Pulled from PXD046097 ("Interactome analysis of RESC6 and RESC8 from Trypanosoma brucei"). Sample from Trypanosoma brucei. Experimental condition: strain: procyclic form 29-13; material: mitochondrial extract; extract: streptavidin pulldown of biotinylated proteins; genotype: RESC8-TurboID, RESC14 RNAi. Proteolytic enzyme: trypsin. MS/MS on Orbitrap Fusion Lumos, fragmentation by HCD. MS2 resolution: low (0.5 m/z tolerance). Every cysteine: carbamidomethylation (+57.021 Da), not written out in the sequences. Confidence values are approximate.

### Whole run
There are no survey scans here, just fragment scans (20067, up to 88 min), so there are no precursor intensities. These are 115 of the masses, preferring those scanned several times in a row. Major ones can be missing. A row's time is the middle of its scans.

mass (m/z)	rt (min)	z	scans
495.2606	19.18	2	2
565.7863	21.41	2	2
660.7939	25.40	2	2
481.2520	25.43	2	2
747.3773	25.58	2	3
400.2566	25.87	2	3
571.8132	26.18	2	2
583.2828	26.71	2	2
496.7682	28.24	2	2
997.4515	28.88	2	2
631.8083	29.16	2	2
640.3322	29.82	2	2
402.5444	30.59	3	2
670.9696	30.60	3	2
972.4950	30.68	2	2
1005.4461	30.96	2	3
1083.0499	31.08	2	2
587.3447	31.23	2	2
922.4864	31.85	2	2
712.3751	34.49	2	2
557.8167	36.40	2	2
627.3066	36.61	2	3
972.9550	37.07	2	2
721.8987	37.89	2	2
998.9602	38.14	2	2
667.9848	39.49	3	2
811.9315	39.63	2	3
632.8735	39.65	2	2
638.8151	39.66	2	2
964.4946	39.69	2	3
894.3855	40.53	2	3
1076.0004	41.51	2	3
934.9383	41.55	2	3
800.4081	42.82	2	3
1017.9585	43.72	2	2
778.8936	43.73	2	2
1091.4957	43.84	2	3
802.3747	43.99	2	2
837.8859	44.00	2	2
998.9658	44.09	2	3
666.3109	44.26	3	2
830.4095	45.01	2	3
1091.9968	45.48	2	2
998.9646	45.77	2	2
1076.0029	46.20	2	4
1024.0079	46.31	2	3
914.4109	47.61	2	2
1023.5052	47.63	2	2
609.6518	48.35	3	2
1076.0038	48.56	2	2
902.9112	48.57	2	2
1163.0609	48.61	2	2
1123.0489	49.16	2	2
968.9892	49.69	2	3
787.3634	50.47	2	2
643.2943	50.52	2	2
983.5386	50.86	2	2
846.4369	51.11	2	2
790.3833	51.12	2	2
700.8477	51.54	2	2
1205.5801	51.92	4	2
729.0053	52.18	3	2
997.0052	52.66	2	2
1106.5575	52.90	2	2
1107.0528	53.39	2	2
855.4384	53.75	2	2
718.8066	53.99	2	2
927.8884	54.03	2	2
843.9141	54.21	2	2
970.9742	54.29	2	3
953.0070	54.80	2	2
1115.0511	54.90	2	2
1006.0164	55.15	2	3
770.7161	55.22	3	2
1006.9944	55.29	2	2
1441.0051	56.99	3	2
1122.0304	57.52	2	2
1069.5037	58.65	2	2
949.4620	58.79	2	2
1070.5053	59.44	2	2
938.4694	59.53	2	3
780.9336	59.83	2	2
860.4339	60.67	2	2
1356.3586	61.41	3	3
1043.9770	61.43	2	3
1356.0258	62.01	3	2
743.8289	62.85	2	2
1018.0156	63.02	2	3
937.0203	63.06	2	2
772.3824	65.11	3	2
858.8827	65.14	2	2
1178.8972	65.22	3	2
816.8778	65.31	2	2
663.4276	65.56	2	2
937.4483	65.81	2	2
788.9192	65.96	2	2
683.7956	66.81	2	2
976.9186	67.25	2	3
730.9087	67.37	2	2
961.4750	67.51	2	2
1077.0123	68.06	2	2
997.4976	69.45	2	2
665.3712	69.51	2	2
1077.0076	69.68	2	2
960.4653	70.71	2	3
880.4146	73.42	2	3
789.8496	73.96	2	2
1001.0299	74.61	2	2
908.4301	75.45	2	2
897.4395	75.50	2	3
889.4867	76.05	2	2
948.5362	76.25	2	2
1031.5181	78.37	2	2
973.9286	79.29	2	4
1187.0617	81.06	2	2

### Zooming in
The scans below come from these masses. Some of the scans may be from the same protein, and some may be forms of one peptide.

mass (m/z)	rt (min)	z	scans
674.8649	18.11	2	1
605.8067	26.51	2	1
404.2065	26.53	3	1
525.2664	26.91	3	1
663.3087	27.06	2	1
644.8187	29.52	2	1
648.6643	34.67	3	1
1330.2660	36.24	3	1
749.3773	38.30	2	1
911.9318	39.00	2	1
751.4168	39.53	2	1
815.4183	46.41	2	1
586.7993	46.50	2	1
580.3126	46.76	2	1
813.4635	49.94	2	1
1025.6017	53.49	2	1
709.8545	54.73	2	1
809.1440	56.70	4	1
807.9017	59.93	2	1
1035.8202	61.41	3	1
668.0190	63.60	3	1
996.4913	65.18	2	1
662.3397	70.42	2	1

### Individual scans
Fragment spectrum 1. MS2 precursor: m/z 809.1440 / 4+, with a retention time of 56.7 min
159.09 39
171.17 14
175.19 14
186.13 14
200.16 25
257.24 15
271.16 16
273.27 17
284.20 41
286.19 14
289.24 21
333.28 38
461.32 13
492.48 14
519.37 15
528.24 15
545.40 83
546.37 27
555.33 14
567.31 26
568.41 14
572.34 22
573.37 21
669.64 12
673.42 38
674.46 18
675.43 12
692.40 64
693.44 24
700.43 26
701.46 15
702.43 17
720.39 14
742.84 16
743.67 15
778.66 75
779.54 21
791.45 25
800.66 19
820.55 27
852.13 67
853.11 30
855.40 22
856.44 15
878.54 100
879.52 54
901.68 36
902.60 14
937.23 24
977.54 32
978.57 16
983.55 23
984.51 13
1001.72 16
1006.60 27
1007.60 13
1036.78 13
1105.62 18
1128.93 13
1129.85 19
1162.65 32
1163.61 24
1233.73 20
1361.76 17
Peak labels: W immonium (159.09) | y1 (175.19) | b2-H2O (271.16) | y5^2+ (273.27) | b2 (289.24) | y3 (333.28) | b9^2+ (492.48) | y5 (545.40) | y5 isotope (546.37) | b5-H2O (567.31) | y6 (692.40) | y6 isotope (693.44) | b6 (700.43) | b6 isotope (701.46) | b14^2+ (742.84) | b15^2+ (778.66) | b16^2+ (852.13) | y7 (878.54) | y7 isotope (879.52) | b17^2+ (901.68) | b18^2+ (937.23) | y8 (977.54) | y8 isotope (978.57) | b9 or y18^2+ (983.55) | b20^2+ (1036.78) | y9 (1105.62) | y10 (1162.65) | y11 (1233.73) | y12 (1361.76)
Suggested sequence: KCKPADPADPTSSEAFVAQAGQVWFPDSAR
Confidence in the match: almost certain
Protein: Acetyl-CoA carboxylase, putative (Tb08.10K10.720, Q57YR7)

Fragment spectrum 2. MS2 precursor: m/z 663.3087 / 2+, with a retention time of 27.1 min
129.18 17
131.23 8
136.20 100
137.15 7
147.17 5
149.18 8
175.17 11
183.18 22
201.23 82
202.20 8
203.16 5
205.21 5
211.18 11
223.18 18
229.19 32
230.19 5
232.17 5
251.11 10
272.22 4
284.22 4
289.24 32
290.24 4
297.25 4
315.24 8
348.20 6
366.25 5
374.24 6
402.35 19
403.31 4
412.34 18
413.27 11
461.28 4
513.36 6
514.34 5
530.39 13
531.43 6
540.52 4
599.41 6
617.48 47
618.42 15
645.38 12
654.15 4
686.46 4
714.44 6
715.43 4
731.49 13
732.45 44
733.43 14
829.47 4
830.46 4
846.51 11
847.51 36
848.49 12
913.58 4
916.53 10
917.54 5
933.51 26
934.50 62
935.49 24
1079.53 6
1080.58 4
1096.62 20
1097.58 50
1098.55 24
Peak labels: Y immonium (136.20) | y1 (175.17) | a2 (201.23) | b2-H2O (211.18) | b2 (229.19) | y2 (232.17) | y3-NH3 (272.22) | y3 (289.24) | b3-H2O (374.24) | y4 (402.35) | y4 isotope (403.31) | b4-H2O (461.28) | y5-NH3 (513.36) | y5 (530.39) | y5 isotope (531.43) | y6-H2O (599.41) | y6 (617.48) | y6 isotope (618.42) | y7-H2O (714.44) | y7 (732.45) | y7 isotope (733.43) | y8-H2O (829.47) | y8 (847.51) | y8 isotope (848.49) | y9-H2O (916.53) | y9 (934.50) | y9 isotope (935.49) | y10-H2O (1079.53) | y10 (1097.58) | y10 isotope (1098.55)
Suggested sequence: EVYSDN[Deamidated]SQLGGR
Confidence in the match: highly likely
Could also be: EVYSDNSQ[Deamidated]LGGR, less likely
The doubt is over which residue is modified.
Protein: Acetyl-CoA carboxylase, putative (Tb08.10K10.720, Q57YR7)

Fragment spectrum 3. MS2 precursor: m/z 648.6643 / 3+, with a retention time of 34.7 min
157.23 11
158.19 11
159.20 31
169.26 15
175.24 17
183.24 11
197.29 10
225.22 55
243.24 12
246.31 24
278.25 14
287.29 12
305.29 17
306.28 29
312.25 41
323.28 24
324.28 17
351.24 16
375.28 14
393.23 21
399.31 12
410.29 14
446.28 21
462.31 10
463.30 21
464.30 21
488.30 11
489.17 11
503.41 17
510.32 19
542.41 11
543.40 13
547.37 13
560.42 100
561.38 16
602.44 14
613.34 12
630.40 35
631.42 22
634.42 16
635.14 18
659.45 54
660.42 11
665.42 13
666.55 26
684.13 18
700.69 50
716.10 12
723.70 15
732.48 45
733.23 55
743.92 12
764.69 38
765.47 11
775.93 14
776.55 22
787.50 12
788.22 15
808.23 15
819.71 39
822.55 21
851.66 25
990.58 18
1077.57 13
Peak labels: no assignments
Suggested sequence: no reliable match

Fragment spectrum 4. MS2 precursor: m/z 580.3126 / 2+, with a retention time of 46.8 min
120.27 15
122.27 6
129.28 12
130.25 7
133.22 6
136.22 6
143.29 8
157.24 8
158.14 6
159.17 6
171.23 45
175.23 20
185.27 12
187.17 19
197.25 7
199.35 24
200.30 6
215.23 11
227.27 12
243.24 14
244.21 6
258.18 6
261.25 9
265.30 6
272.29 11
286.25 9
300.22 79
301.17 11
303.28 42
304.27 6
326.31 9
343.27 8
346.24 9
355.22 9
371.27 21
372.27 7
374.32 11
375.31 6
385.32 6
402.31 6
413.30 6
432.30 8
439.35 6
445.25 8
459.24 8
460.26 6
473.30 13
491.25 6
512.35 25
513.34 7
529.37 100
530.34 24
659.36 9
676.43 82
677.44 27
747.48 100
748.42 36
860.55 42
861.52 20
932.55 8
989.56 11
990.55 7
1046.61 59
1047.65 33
Peak labels: F immonium (120.27) | a2 (143.29) | y1-H2O (157.24) | b2 (171.23) | y1 (175.23) | a3 (272.29) | y2-NH3 (286.25) | b3 (300.22) | y2 (303.28) | y6^2+ (374.32) | a4 (385.32) | b4 (413.30) | y3 (432.30) | y4-NH3 (512.35) | y4-NH3 isotope (513.34) | y4 (529.37) | y4 isotope (530.34) | y5-NH3 (659.36) | y5 (676.43) | y5 isotope (677.44) | y6 (747.48) | y6 isotope (748.42) | y7 (860.55) | y7 isotope (861.52) | y8 (989.56) | y8 isotope (990.55) | y9 (1046.61) | y9 isotope (1047.65)
Suggested sequence: IGELAFPEQR
Confidence in the match: almost certain
Protein: Phytoene synthase (Tb11.01.1660, Q383T9)

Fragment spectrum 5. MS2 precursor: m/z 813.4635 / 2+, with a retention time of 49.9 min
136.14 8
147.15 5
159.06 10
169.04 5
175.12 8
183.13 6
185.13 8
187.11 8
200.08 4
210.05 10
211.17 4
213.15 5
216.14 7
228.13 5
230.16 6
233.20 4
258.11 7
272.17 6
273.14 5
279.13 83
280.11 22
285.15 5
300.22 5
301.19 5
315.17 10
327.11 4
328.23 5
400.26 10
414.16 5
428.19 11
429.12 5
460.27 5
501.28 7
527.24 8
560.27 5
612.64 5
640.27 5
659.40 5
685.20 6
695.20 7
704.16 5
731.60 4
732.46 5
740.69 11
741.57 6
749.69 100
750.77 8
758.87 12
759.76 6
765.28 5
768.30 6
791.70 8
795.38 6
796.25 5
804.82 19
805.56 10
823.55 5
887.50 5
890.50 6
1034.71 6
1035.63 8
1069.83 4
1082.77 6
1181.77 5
Peak labels: y1 (147.15) | a2 (230.16) | b2 (258.11) | y2-H2O (285.15) | b3 (315.17) | a4 (400.26) | b4 (428.19) | b4 isotope (429.12) | y4 (501.28) | b5 (527.24) | b6 (640.27) | b13^2+ (740.69) | y7 (887.50) | y10-NH3 (1181.77)
Suggested sequence: PCGIVLVETRPTRK
Confidence in the match: almost certain
Protein: Acetyl-CoA carboxylase, putative (Tb08.10K10.720, Q57YR7)

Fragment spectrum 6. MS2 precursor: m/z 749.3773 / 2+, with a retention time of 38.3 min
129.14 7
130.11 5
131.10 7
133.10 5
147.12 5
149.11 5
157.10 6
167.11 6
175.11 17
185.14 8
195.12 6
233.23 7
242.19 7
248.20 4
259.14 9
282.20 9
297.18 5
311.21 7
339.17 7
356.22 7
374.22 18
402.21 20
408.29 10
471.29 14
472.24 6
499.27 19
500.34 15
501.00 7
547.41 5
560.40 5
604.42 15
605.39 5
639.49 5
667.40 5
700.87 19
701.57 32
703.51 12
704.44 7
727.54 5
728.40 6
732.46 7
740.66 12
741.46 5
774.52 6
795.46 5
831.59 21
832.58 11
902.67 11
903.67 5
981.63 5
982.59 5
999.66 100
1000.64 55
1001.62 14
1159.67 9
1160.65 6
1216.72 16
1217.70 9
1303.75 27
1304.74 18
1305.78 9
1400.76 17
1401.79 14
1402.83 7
Peak labels: y1-H2O (157.10) | a2 (167.11) | y1 (175.11) | b2 (195.12) | y2-NH3 (259.14) | b3 (282.20) | a4 (311.21) | b4 (339.17) | a5 (471.29) | b5 (499.27) | y5 (547.41) | y6 (604.42) | y6 isotope (605.39) | a7 (639.49) | b7 (667.40) | y15^2+ (700.87) | y7 (703.51) | y7 isotope (704.44) | p-H2O^2+ (740.66) | y8 (774.52) | b9 (795.46) | y9 (831.59) | y9 isotope (832.58) | y10 (902.67) | y10 isotope (903.67) | y11-H2O (981.63) | y11 (999.66) | y11 isotope (1000.64) | y12 (1159.67) | y12 isotope (1160.65) | y13 (1216.72) | y13 isotope (1217.70) | y14 (1303.75) | y14 isotope (1304.74) | y15 (1400.76) | y15 isotope (1401.79)
Suggested sequence: PPSGCPAGAVGGTLTR
Confidence in the match: almost certain
Protein: Acetyl-CoA carboxylase, putative (Tb08.10K10.720, Q57YR7)

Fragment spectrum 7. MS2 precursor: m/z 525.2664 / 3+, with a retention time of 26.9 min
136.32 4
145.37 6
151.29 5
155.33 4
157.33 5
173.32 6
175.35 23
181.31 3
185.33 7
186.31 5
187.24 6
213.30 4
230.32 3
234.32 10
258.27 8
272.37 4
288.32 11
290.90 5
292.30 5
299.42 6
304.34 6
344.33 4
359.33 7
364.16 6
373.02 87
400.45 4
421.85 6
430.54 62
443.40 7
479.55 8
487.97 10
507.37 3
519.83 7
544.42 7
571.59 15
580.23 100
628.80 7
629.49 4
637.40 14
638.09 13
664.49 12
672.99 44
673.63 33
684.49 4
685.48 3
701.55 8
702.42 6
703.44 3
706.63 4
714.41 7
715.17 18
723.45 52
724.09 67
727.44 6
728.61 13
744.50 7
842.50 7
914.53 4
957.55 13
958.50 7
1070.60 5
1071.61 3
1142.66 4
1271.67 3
Peak labels: b3^2+ (151.29) | y1 (175.35) | b2 (230.32) | y2 (304.34) | y5^2+ (373.02) | y6^2+ (430.54) | y7^2+ (487.97) | y8^2+ (544.42) | y9-NH3^2+ (571.59) | y9^2+ (580.23) | y10^2+ (637.40) | y11^2+ (672.99) | b7 or y12-NH3^2+ (715.17) | y12^2+ (723.45) | y5-NH3 (727.44) | y5 (744.50) | y7-NH3 (957.55) | y7-NH3 isotope (958.50)
Suggested sequence: KTADALDDFHRER
Confidence in the match: almost certain
Protein: Acetyl-CoA carboxylase, putative (Tb08.10K10.720, Q57YR7)

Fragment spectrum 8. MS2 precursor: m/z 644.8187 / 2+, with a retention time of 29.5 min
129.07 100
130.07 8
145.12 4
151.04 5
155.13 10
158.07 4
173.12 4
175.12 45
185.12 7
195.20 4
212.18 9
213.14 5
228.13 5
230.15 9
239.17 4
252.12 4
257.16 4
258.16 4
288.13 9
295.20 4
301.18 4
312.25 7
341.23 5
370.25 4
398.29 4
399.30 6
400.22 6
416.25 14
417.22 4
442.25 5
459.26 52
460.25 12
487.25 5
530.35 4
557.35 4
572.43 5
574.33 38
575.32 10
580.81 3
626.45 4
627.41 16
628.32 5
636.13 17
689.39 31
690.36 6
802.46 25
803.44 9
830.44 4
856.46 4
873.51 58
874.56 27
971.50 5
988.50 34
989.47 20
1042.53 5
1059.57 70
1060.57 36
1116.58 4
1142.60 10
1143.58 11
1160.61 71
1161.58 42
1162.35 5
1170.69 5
Against scan 7, the neutral mass is about 285.15 Da lighter. Shared peaks include scan 7's b2 and y1. Moved by the same mass, divided by the ion's charge: that scan's y5 to 459.26 (y3 here), y11^2+ to 530.35 (y9^2+ here), y12^2+ to 580.81 (y10^2+ here).
Peak labels: y1-NH3 (158.07) | y1 (175.12) | b2-H2O (212.18) | b2 (230.15) | y2-NH3 (295.20) | b3 (301.18) | y2 (312.25) | b4-H2O (398.29) | b4-NH3 (399.30) | b4 (416.25) | b4 isotope (417.22) | y3-NH3 (442.25) | y3 (459.26) | y3 isotope (460.25) | b5 (487.25) | y9^2+ (530.35) | y4-NH3 (557.35) | y4 (574.33) | y4 isotope (575.32) | y10^2+ (580.81) | p-H2O^2+ (636.13) | y5 (689.39) | y5 isotope (690.36) | y6 (802.46) | y6 isotope (803.44) | b8 (830.44) | y7-NH3 (856.46) | y7 (873.51) | y7 isotope (874.56) | y8-NH3 (971.50) | y8 (988.50) | y8 isotope (989.47) | y9-NH3 (1042.53) | y9 (1059.57) | y9 isotope (1060.57) | y10-H2O (1142.60) | y10-NH3 (1143.58) | y10 (1160.61) | y10 isotope (1161.58)
Suggested sequence: KTADALDDFHR
Confidence in the match: almost certain
Protein: Acetyl-CoA carboxylase, putative (Tb08.10K10.720, Q57YR7)

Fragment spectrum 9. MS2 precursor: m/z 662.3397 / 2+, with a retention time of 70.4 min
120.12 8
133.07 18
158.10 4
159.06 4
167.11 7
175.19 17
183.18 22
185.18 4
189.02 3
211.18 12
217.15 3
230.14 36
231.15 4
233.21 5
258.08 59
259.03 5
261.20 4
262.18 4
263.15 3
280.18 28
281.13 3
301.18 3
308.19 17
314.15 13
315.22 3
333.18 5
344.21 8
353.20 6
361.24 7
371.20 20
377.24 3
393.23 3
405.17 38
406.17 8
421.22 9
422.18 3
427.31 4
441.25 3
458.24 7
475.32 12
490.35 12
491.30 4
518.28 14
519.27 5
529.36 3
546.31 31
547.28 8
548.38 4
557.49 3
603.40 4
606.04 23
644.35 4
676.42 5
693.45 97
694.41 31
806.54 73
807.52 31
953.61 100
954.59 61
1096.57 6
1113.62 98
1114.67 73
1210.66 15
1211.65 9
Peak labels: F immonium (120.12) | y1-NH3 (158.10) | W immonium (159.06) | y1 (175.19) | a2 (183.18) | b2 (211.18) | y2-NH3 (344.21) | b3-H2O (353.20) | y2 (361.24) | b3 (371.20) | y3-NH3 (458.24) | y3 (475.32) | a4 (490.35) | b4 (518.28) | b4 isotope (519.27) | y4-NH3 (529.36) | y4 (546.31) | y4 isotope (547.28) | y8^2+ (557.49) | a5 (603.40) | y9^2+ (606.04) | y5-NH3 (676.42) | y5 (693.45) | y5 isotope (694.41) | y6 (806.54) | y6 isotope (807.52) | y7 (953.61) | y7 isotope (954.59) | y8-NH3 (1096.57) | y8 (1113.62) | y8 isotope (1114.67) | y9 (1210.66) | y9 isotope (1211.65)
Suggested sequence: LPCFIFANWR
Confidence in the match: almost certain
Protein: Acetyl-CoA carboxylase, putative (Tb08.10K10.720, Q57YR7)

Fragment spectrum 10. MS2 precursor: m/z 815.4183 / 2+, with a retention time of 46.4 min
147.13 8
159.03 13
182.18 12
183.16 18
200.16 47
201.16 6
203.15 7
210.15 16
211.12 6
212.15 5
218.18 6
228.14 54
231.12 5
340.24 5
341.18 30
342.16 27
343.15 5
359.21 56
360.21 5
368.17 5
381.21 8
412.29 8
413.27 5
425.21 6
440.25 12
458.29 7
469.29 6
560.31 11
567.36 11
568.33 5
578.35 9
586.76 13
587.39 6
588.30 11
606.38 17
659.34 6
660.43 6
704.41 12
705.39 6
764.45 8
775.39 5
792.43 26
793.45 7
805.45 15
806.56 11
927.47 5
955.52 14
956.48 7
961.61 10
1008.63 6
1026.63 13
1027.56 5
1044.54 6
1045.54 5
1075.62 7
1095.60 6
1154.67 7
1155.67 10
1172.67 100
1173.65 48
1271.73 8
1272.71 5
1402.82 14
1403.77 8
Peak labels: y1 (147.13) | W immonium (159.03) | a2 (200.16) | b2-H2O (210.15) | y2 (218.18) | b2 (228.14) | b3-H2O (341.18) | b3 (359.21) | b3 isotope (360.21) | y3 (381.21) | b4-H2O (440.25) | b4 (458.29) | y4 (567.36) | y4 isotope (568.33) | y10^2+ (586.76) | y5 (704.41) | y5 isotope (705.39) | y6 (805.45) | y8 (961.61) | y9 (1075.62) | y10-H2O (1154.67) | y10-NH3 (1155.67) | y10 (1172.67) | y10 isotope (1173.65) | y11 (1271.73) | y11 isotope (1272.71) | y12 (1402.82) | y12 isotope (1403.77)
Suggested sequence: QVMVPNGVTHWYAK
Confidence in the match: almost certain
Protein: Acetyl-CoA carboxylase, putative (Tb08.10K10.720, Q57YR7)

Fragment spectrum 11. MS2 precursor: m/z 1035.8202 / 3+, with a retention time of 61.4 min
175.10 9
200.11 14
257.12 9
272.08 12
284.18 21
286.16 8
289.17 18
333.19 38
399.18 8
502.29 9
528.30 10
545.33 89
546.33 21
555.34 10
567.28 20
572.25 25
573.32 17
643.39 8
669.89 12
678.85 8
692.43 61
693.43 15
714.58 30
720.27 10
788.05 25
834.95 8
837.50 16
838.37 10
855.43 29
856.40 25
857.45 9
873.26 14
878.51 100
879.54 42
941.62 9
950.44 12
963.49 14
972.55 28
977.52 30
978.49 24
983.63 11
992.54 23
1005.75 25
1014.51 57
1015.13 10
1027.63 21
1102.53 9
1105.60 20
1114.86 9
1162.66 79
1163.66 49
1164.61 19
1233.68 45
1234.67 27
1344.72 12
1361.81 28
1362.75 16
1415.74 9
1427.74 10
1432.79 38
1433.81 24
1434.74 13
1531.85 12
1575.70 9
Compared with scan 1, this peptide measures about 128.11 Da lighter. Shared peaks include that scan's y5, y6, y7, y8, y9, y10, y11 and y12. Moved by the same mass, divided by the ion's charge: scan 1's b6 to 572.25 (b5 here), b14^2+ to 678.85 (b13^2+ here), b15^2+ to 714.58 (b14^2+ here), b16^2+ to 788.05 (b15^2+ here), b18^2+ to 873.26 (b17^2+ here).
Peak labels: y1 (175.10) | b2-NH3 (272.08) | b2 (289.17) | y3 (333.19) | y5-NH3 (528.30) | y5 (545.33) | y5 isotope (546.33) | b5-NH3 (555.34) | b5 (572.25) | b13^2+ (678.85) | y6 (692.43) | y6 isotope (693.43) | b14^2+ (714.58) | b15^2+ (788.05) | b16^2+ or b8-H2O (837.50) | b8 (855.43) | b17^2+ (873.26) | y7 (878.51) | y7 isotope (879.54) | b19-H2O^2+ (963.49) | b19^2+ (972.55) | y8 (977.52) | y8 isotope (978.49) | y18^2+ (983.63) | y9 (1105.60) | b22^2+ (1114.86) | y10 (1162.66) | y10 isotope (1163.66) | y11 (1233.68) | y11 isotope (1234.67) | y12-NH3 (1344.72) | y12 (1361.81) | y12 isotope (1362.75) | y13-NH3 (1415.74) | b14 (1427.74) | y13 (1432.79) | y13 isotope (1433.81) | y14 (1531.85)
Suggested sequence: CKPADPADPTSSEAFVAQAGQVWFPDSAR
Confidence in the match: almost certain
Protein: Acetyl-CoA carboxylase, putative (Tb08.10K10.720, Q57YR7)

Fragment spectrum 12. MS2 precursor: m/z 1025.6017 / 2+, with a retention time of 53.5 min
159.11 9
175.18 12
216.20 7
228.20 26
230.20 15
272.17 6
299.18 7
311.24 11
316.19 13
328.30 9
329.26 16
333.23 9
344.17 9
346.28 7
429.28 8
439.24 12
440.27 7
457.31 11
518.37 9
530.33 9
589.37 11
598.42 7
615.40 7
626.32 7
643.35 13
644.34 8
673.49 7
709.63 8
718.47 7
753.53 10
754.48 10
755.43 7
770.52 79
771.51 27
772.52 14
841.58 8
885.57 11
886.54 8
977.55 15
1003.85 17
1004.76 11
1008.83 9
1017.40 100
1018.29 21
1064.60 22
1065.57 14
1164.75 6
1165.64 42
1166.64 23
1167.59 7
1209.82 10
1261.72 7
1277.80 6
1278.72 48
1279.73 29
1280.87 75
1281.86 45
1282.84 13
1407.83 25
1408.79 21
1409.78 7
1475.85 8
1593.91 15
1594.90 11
Peak labels: y1 (175.18) | a2 (228.20) | y2-NH3 (272.17) | y6 (615.40) | b7-NH3 (753.53) | b7 (770.52) | b7 isotope (771.51) | p-NH3^2+ (1017.40) | b11 (1164.75) | y12 (1209.82) | b12 (1277.80) | y13 (1280.87) | y13 isotope (1281.86) | a14 (1407.83)
Suggested sequence: RVIQTGDAPLILTGAAALNR
Confidence in the match: highly likely
Protein: Acetyl-CoA carboxylase, putative (Tb08.10K10.720, Q57YR7)

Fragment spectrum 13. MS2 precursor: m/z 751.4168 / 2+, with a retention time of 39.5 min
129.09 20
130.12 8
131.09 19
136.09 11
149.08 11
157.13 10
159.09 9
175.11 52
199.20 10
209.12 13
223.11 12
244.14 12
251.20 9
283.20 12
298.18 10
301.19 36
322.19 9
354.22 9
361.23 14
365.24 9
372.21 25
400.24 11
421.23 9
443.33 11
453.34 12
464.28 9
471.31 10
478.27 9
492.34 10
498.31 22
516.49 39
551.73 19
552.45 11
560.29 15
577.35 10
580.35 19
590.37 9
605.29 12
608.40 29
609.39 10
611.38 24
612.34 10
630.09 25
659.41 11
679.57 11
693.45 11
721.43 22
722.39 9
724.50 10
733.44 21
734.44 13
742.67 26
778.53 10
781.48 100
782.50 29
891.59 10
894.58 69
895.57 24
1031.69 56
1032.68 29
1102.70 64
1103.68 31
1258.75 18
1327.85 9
Peak labels: y1-H2O (157.13) | y1 (175.11) | b3 (244.14) | b4-H2O (283.20) | b4 (301.19) | y3 (361.23) | a5 (372.21) | b5 (400.24) | a6 (443.33) | b6-H2O (453.34) | b6 (471.31) | y4 (498.31) | y9^2+ (516.49) | a7 (580.35) | b7-H2O (590.37) | b7 (608.40) | b7 isotope (609.39) | y5 (611.38) | y5 isotope (612.34) | y12^2+ (630.09) | y13^2+ (679.57) | a8 (693.45) | b8 (721.43) | b8 isotope (722.39) | y6 (724.50) | p-H2O^2+ (742.67) | b9 (778.53) | y7 (781.48) | y7 isotope (782.50) | b10 (891.59) | y8 (894.58) | y8 isotope (895.57) | y9 (1031.69) | y9 isotope (1032.68) | y10 (1102.70) | y10 isotope (1103.68) | y12 (1258.75) | b14 (1327.85)
Suggested sequence: SGVGVAHLGILHADR
Confidence in the match: almost certain
Protein: V-type proton ATPase proteolipid subunit (Tb10.100.0090, Q38CL8)

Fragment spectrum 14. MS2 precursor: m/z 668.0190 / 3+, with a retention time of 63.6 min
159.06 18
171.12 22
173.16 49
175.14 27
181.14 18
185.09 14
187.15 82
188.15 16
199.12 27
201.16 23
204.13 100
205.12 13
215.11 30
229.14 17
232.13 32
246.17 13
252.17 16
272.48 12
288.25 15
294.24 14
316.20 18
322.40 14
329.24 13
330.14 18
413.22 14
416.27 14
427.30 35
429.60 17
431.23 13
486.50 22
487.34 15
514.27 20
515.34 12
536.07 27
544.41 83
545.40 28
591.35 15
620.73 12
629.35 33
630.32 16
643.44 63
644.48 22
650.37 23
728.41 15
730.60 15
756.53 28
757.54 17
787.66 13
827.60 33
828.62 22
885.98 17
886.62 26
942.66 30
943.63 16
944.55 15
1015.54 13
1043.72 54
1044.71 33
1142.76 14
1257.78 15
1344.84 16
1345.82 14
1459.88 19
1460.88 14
Peak labels: y1 (175.14) | a2 (204.13) | b2 (232.13) | y6^2+ (322.40) | b3 (329.24) | y3 (416.27) | y4 (487.34) | y5 (544.41) | y5 isotope (545.40) | y17^3+ (591.35) | y12^2+ (629.35) | y6 (643.44) | y6 isotope (644.48) | y14^2+ (730.60) | y7 (756.53) | y7 isotope (757.54) | y8 (827.60) | y8 isotope (828.62) | y17^2+ (885.98) | y9 (942.66) | y9 isotope (943.63) | y10 (1043.72) | y10 isotope (1044.71) | y11 (1142.76) | y12 (1257.78) | y13 (1344.84) | y13 isotope (1345.82) | y14 (1459.88) | y14 isotope (1460.88)
Suggested sequence: CAPTLDSDVTDALVGALKR
Confidence in the match: almost certain
Protein: Dihydrolipoyl dehydrogenase (Q04933)

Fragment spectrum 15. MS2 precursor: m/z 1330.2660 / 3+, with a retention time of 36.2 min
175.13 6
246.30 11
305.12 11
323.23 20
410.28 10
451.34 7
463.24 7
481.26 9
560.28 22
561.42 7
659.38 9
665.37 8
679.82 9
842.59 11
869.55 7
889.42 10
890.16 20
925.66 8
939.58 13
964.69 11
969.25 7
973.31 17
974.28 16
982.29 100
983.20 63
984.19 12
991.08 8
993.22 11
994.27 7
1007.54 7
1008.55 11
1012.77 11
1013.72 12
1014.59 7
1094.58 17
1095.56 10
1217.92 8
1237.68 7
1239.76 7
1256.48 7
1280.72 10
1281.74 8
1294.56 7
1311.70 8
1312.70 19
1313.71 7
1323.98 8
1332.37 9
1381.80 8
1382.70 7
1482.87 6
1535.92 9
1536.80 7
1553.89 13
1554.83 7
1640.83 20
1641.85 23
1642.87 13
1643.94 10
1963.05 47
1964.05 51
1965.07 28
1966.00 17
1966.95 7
Peak labels: no assignments
Suggested sequence: unknown

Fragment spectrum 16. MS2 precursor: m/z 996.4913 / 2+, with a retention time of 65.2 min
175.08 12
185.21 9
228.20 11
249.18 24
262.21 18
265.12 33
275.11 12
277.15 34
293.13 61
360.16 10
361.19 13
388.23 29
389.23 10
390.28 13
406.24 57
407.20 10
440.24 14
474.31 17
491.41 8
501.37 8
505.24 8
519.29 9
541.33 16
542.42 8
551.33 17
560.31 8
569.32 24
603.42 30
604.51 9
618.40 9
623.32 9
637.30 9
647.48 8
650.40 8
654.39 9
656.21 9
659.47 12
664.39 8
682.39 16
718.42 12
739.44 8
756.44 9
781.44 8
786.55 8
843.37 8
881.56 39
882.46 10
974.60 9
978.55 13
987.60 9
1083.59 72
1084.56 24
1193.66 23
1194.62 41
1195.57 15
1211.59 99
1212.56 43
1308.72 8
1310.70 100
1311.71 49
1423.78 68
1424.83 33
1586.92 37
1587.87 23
Peak labels: y1 (175.08) | y2 (262.21) | a2 (265.12) | b2-H2O (275.11) | b2 (293.13) | y3 (361.19) | b3-H2O (388.23) | b3-H2O isotope (389.23) | b3 (406.24) | b3 isotope (407.20) | y4 (474.31) | a4 (541.33) | b4-H2O (551.33) | b4 (569.32) | y5 (603.42) | y5 isotope (604.51) | a5 (654.39) | b5-H2O (664.39) | b5 (682.39) | y6 (718.42) | b6 (781.44) | y7 (881.56) | y7 isotope (882.46) | b8-H2O or y8-H2O (978.55) | p-H2O^2+ (987.60) | y9 (1083.59) | y9 isotope (1084.56) | y10-H2O (1193.66) | y10-NH3 (1194.62) | y10-NH3 isotope (1195.57) | y10 (1211.59) | y10 isotope (1212.56) | y11 (1310.70) | y11 isotope (1311.71) | y12 (1423.78) | y12 isotope (1424.83) | y13 (1586.92) | y13 isotope (1587.87)
Suggested sequence: EYLYLVQSDYDELVSR
Confidence in the match: almost certain
Protein: Acetyl-CoA carboxylase, putative (Tb08.10K10.720, Q57YR7)

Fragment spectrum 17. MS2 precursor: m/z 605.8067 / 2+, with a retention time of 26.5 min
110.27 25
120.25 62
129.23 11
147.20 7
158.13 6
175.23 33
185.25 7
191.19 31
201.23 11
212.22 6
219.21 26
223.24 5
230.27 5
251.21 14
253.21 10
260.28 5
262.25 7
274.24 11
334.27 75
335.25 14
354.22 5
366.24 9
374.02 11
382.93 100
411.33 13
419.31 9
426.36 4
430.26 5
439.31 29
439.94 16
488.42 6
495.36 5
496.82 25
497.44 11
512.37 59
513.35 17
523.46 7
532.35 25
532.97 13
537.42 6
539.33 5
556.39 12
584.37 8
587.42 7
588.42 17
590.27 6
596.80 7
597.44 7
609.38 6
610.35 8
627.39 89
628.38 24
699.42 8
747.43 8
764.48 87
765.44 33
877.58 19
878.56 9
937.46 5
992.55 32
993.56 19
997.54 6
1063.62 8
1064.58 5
Peak labels: H immonium (110.27) | y1-NH3 (158.13) | y1 (175.23) | a2 (191.19) | b2-H2O (201.23) | b2 (219.21) | y2 (274.24) | b3 (334.27) | y6-H2O^2+ (374.02) | y6^2+ (382.93) | y3 (411.33) | a4 (419.31) | y7^2+ (439.31) | y4-NH3 (495.36) | y8^2+ (496.82) | y4 (512.37) | y4 isotope (513.35) | y9^2+ (532.35) | a5 (556.39) | b5 (584.37) | p-H2O^2+ (596.80) | y5-H2O (609.38) | y5-NH3 (610.35) | y5 (627.39) | y5 isotope (628.38) | b6 (699.42) | y6-NH3 (747.43) | y6 (764.48) | y6 isotope (765.44) | y7 (877.58) | y7 isotope (878.56) | b8 (937.46) | y8 (992.55) | y8 isotope (993.56) | y9 (1063.62) | y9 isotope (1064.58)
Suggested sequence: FADLHDTHVR
Confidence in the match: almost certain
Protein: Acetyl-CoA carboxylase, putative (Tb08.10K10.720, Q57YR7)

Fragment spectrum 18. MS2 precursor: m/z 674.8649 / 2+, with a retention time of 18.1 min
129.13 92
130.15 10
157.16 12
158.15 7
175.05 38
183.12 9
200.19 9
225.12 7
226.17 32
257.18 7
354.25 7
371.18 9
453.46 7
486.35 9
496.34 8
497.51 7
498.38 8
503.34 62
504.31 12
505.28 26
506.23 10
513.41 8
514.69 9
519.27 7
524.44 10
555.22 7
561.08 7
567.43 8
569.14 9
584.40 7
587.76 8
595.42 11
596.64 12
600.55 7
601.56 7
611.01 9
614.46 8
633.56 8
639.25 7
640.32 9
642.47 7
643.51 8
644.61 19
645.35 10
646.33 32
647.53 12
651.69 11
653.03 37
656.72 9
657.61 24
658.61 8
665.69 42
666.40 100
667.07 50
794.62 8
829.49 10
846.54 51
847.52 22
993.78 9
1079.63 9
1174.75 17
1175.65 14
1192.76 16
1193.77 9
Peak labels: a1 (129.13) | y1-H2O (157.16) | y1 (175.05) | b3-NH3 (354.25) | b3 (371.18) | y4-NH3 (486.35) | y4 (503.34) | y4 isotope (504.31) | y5-H2O (600.55) | y5-NH3 (601.56) | b6 (644.61) | p-H2O^2+ (665.69) | b8-NH3 (829.49) | b8 (846.54) | b8 isotope (847.52) | y10 (1079.63) | b11 (1174.75) | b11 isotope (1175.65) | y11 (1192.76) | y11 isotope (1193.77)
Suggested sequence: RITTATSDKAER
Confidence in the match: almost certain
Protein: Phytoene synthase (Tb11.01.1660, Q383T9)

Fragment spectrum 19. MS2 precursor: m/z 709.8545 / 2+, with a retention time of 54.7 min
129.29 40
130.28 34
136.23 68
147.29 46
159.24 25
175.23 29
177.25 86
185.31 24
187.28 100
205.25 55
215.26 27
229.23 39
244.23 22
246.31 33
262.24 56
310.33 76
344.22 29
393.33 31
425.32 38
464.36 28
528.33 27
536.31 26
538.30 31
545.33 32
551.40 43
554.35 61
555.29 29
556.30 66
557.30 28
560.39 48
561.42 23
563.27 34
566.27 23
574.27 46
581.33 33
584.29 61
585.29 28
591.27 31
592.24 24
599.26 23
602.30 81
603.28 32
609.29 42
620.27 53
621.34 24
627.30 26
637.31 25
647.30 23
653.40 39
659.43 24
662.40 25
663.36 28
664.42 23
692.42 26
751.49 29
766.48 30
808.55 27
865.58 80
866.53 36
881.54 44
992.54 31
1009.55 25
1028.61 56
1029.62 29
Peak labels: Y immonium (136.23) | y1 (147.29) | a2 (177.25) | b2 (205.25) | b3-H2O (244.23) | y2 (246.31) | b3 (262.24) | y3 (393.33) | y4 (464.36) | b5-H2O (536.31) | y5 (551.40) | b5 (554.35) | b5 isotope (555.29) | y7 (751.49) | y8 (808.55) | y9 (865.58) | y9 isotope (866.53) | y10 (1028.61) | y10 isotope (1029.62)
Suggested sequence: GFGEYGGSISAFVK
Confidence in the match: almost certain
Protein: Phytoene synthase (Tb11.01.1660, Q383T9)

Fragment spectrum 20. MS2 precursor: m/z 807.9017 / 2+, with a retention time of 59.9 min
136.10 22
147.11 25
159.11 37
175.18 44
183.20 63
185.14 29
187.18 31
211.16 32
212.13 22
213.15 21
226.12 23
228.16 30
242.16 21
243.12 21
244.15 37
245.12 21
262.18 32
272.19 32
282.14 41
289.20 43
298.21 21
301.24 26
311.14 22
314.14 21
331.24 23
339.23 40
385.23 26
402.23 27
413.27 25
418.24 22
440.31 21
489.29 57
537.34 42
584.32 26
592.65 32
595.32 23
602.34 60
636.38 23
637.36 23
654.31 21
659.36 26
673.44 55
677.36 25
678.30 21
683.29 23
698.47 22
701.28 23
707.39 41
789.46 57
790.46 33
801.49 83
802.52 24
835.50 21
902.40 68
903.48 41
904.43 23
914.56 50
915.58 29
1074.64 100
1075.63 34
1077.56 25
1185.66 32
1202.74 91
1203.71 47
Peak labels: no assignments
Suggested sequence: not identified

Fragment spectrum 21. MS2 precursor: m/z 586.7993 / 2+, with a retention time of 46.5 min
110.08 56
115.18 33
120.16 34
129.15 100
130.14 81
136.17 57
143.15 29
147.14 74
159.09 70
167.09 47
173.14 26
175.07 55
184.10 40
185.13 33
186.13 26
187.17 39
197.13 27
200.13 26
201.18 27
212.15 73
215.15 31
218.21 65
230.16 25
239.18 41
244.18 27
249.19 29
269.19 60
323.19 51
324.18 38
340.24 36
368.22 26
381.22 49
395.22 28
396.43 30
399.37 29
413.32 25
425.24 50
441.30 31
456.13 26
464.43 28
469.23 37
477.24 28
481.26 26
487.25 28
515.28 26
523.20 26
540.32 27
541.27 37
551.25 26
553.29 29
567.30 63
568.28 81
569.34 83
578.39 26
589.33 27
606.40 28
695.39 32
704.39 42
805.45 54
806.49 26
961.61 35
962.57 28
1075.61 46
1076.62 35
Against scan 10, this peptide measures about 457.24 Da lighter. The peaks in common include scan 10's y1, y2, y3, y4, y5, y6, y8 and y9.
Peak labels: H immonium (110.08) | y1-H2O (129.15) | Y immonium (136.17) | y1 (147.14) | W immonium (159.09) | a2 (184.10) | y2-H2O (200.13) | y2-NH3 (201.18) | b2 (212.15) | y2 (218.21) | b3 (269.19) | a4 (340.24) | b4 (368.22) | y3 (381.22) | b5 (469.23) | y8^2+ (481.26) | y4 (567.30) | b6-NH3 (589.33) | b6 (606.40) | y5 (704.39) | y6 (805.45) | y6 isotope (806.49) | y8 (961.61) | y9 (1075.61) | y9 isotope (1076.62)
Suggested sequence: PNGVTHWYAK
Confidence in the match: almost certain
Protein: Acetyl-CoA carboxylase, putative (Tb08.10K10.720, Q57YR7)

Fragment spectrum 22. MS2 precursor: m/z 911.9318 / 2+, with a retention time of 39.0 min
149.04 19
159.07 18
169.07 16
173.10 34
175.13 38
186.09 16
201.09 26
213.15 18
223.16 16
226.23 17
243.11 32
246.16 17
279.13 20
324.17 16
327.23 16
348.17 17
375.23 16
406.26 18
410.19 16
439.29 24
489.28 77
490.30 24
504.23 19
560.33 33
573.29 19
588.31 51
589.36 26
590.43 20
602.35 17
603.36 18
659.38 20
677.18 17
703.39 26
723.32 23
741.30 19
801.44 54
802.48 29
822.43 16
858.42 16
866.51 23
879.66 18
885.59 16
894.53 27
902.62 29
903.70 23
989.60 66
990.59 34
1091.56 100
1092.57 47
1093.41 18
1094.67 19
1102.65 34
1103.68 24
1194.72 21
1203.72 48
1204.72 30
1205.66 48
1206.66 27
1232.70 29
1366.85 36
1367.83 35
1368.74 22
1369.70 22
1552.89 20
Peak labels: y1 (175.13) | b2 (213.15) | b3 (327.23) | y3-NH3 (375.23) | y4 (489.28) | y4 isotope (490.30) | y5 (588.31) | y5 isotope (589.36) | y10^2+ (603.36) | y6 (703.39) | y7 (866.51) | y9 (1091.56) | y9 isotope (1092.57) | b9-H2O (1102.65) | b9-H2O isotope (1103.68) | y10 (1205.66) | y10 isotope (1206.66)
Suggested sequence: LVNQYNPQYDVPCGR
Confidence in the match: almost certain
Protein: Uncharacterized protein (Tb09.160.3740, Q38F31)

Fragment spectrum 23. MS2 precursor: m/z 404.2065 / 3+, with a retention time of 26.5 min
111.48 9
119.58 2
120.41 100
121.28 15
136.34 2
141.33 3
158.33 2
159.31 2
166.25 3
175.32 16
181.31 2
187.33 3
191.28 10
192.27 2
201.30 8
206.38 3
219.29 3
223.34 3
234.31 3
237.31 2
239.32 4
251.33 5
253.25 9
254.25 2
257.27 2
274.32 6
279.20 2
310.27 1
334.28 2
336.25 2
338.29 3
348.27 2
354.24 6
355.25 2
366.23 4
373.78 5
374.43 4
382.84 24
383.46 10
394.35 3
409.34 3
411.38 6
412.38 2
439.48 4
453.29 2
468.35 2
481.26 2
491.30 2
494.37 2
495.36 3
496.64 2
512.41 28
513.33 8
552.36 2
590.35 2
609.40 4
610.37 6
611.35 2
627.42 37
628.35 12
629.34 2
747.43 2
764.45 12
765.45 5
The same neutral mass as scan 17, at another charge and at about the same time. Recurring here: that scan's y1, y2, y3, y4, y5, y6, y6^2+ and y7^2+.
Peak labels: F immonium (120.41) | y1 (175.32) | a2 (191.28) | b2-H2O (201.30) | b2 (219.29) | y2 (274.32) | b3 (334.28) | y6^2+ (382.84) | y3-NH3 (394.35) | y3 (411.38) | y3 isotope (412.38) | y7^2+ (439.48) | y4-NH3 (495.36) | y4 (512.41) | y4 isotope (513.33) | y5-H2O (609.40) | y5 (627.42) | y5 isotope (628.35) | y6 (764.45) | y6 isotope (765.45)
Suggested sequence: FADLHDTHVR
Confidence in the match: almost certain
Protein: Acetyl-CoA carboxylase, putative (Tb08.10K10.720, Q57YR7)

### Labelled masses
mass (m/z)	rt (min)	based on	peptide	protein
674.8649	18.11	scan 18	RITTATSDKAER	Phytoene synthase (Q383T9)
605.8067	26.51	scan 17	FADLHDTHVR	Tb08.10K10.720
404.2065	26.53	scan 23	FADLHDTHVR	Tb08.10K10.720
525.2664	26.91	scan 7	KTADALDDFHRER	Tb08.10K10.720
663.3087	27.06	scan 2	EVYSDN[Deamidated]SQLGGR (site uncertain)	Tb08.10K10.720
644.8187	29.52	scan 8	KTADALDDFHR	Tb08.10K10.720
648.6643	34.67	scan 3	unassigned	-
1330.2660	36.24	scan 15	unassigned	-
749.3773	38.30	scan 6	PPSGCPAGAVGGTLTR	Tb08.10K10.720
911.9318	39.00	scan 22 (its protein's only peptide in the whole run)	LVNQYNPQYDVPCGR	Uncharacterized protein (Q38F31) (rests on one peptide)
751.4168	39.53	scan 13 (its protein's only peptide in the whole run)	SGVGVAHLGILHADR	V-type proton ATPase proteolipid subunit (Q38CL8) (rests on one peptide)
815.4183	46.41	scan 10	QVMVPNGVTHWYAK	Tb08.10K10.720
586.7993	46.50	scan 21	PNGVTHWYAK	Tb08.10K10.720
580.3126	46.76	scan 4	IGELAFPEQR	Phytoene synthase (Q383T9)
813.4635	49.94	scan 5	PCGIVLVETRPTRK	Tb08.10K10.720
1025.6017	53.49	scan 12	RVIQTGDAPLILTGAAALNR	Tb08.10K10.720
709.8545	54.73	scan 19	GFGEYGGSISAFVK	Phytoene synthase (Q383T9)
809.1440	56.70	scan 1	KCKPADPADPTSSEAFVAQAGQVWFPDSAR	Tb08.10K10.720
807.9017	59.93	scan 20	unassigned	-
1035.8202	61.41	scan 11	CKPADPADPTSSEAFVAQAGQVWFPDSAR	Tb08.10K10.720
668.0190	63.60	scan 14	CAPTLDSDVTDALVGALKR	Dihydrolipoyl dehydrogenase (Q04933)
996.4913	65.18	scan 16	EYLYLVQSDYDELVSR	Tb08.10K10.720
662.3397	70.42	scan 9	LPCFIFANWR	Tb08.10K10.720

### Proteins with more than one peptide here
- Scans 1, 2, 5, 6, 7, 8, 9, 10, 11, 12, 16, 17, 21 and 23: 13 peptides of Acetyl-CoA carboxylase, putative (Tb08.10K10.720, Q57YR7). These scans cover residues 1368-1383, 1593-1608, 1690-1709, 1714-1739, 1834-1899 and 2023-2032 of its 2181 residues.
- Scans 4, 18 and 19: 3 peptides of Phytoene synthase (Tb11.01.1660, Q383T9). These scans cover residues 42-55, 196-207 and 236-245 of its 553 residues.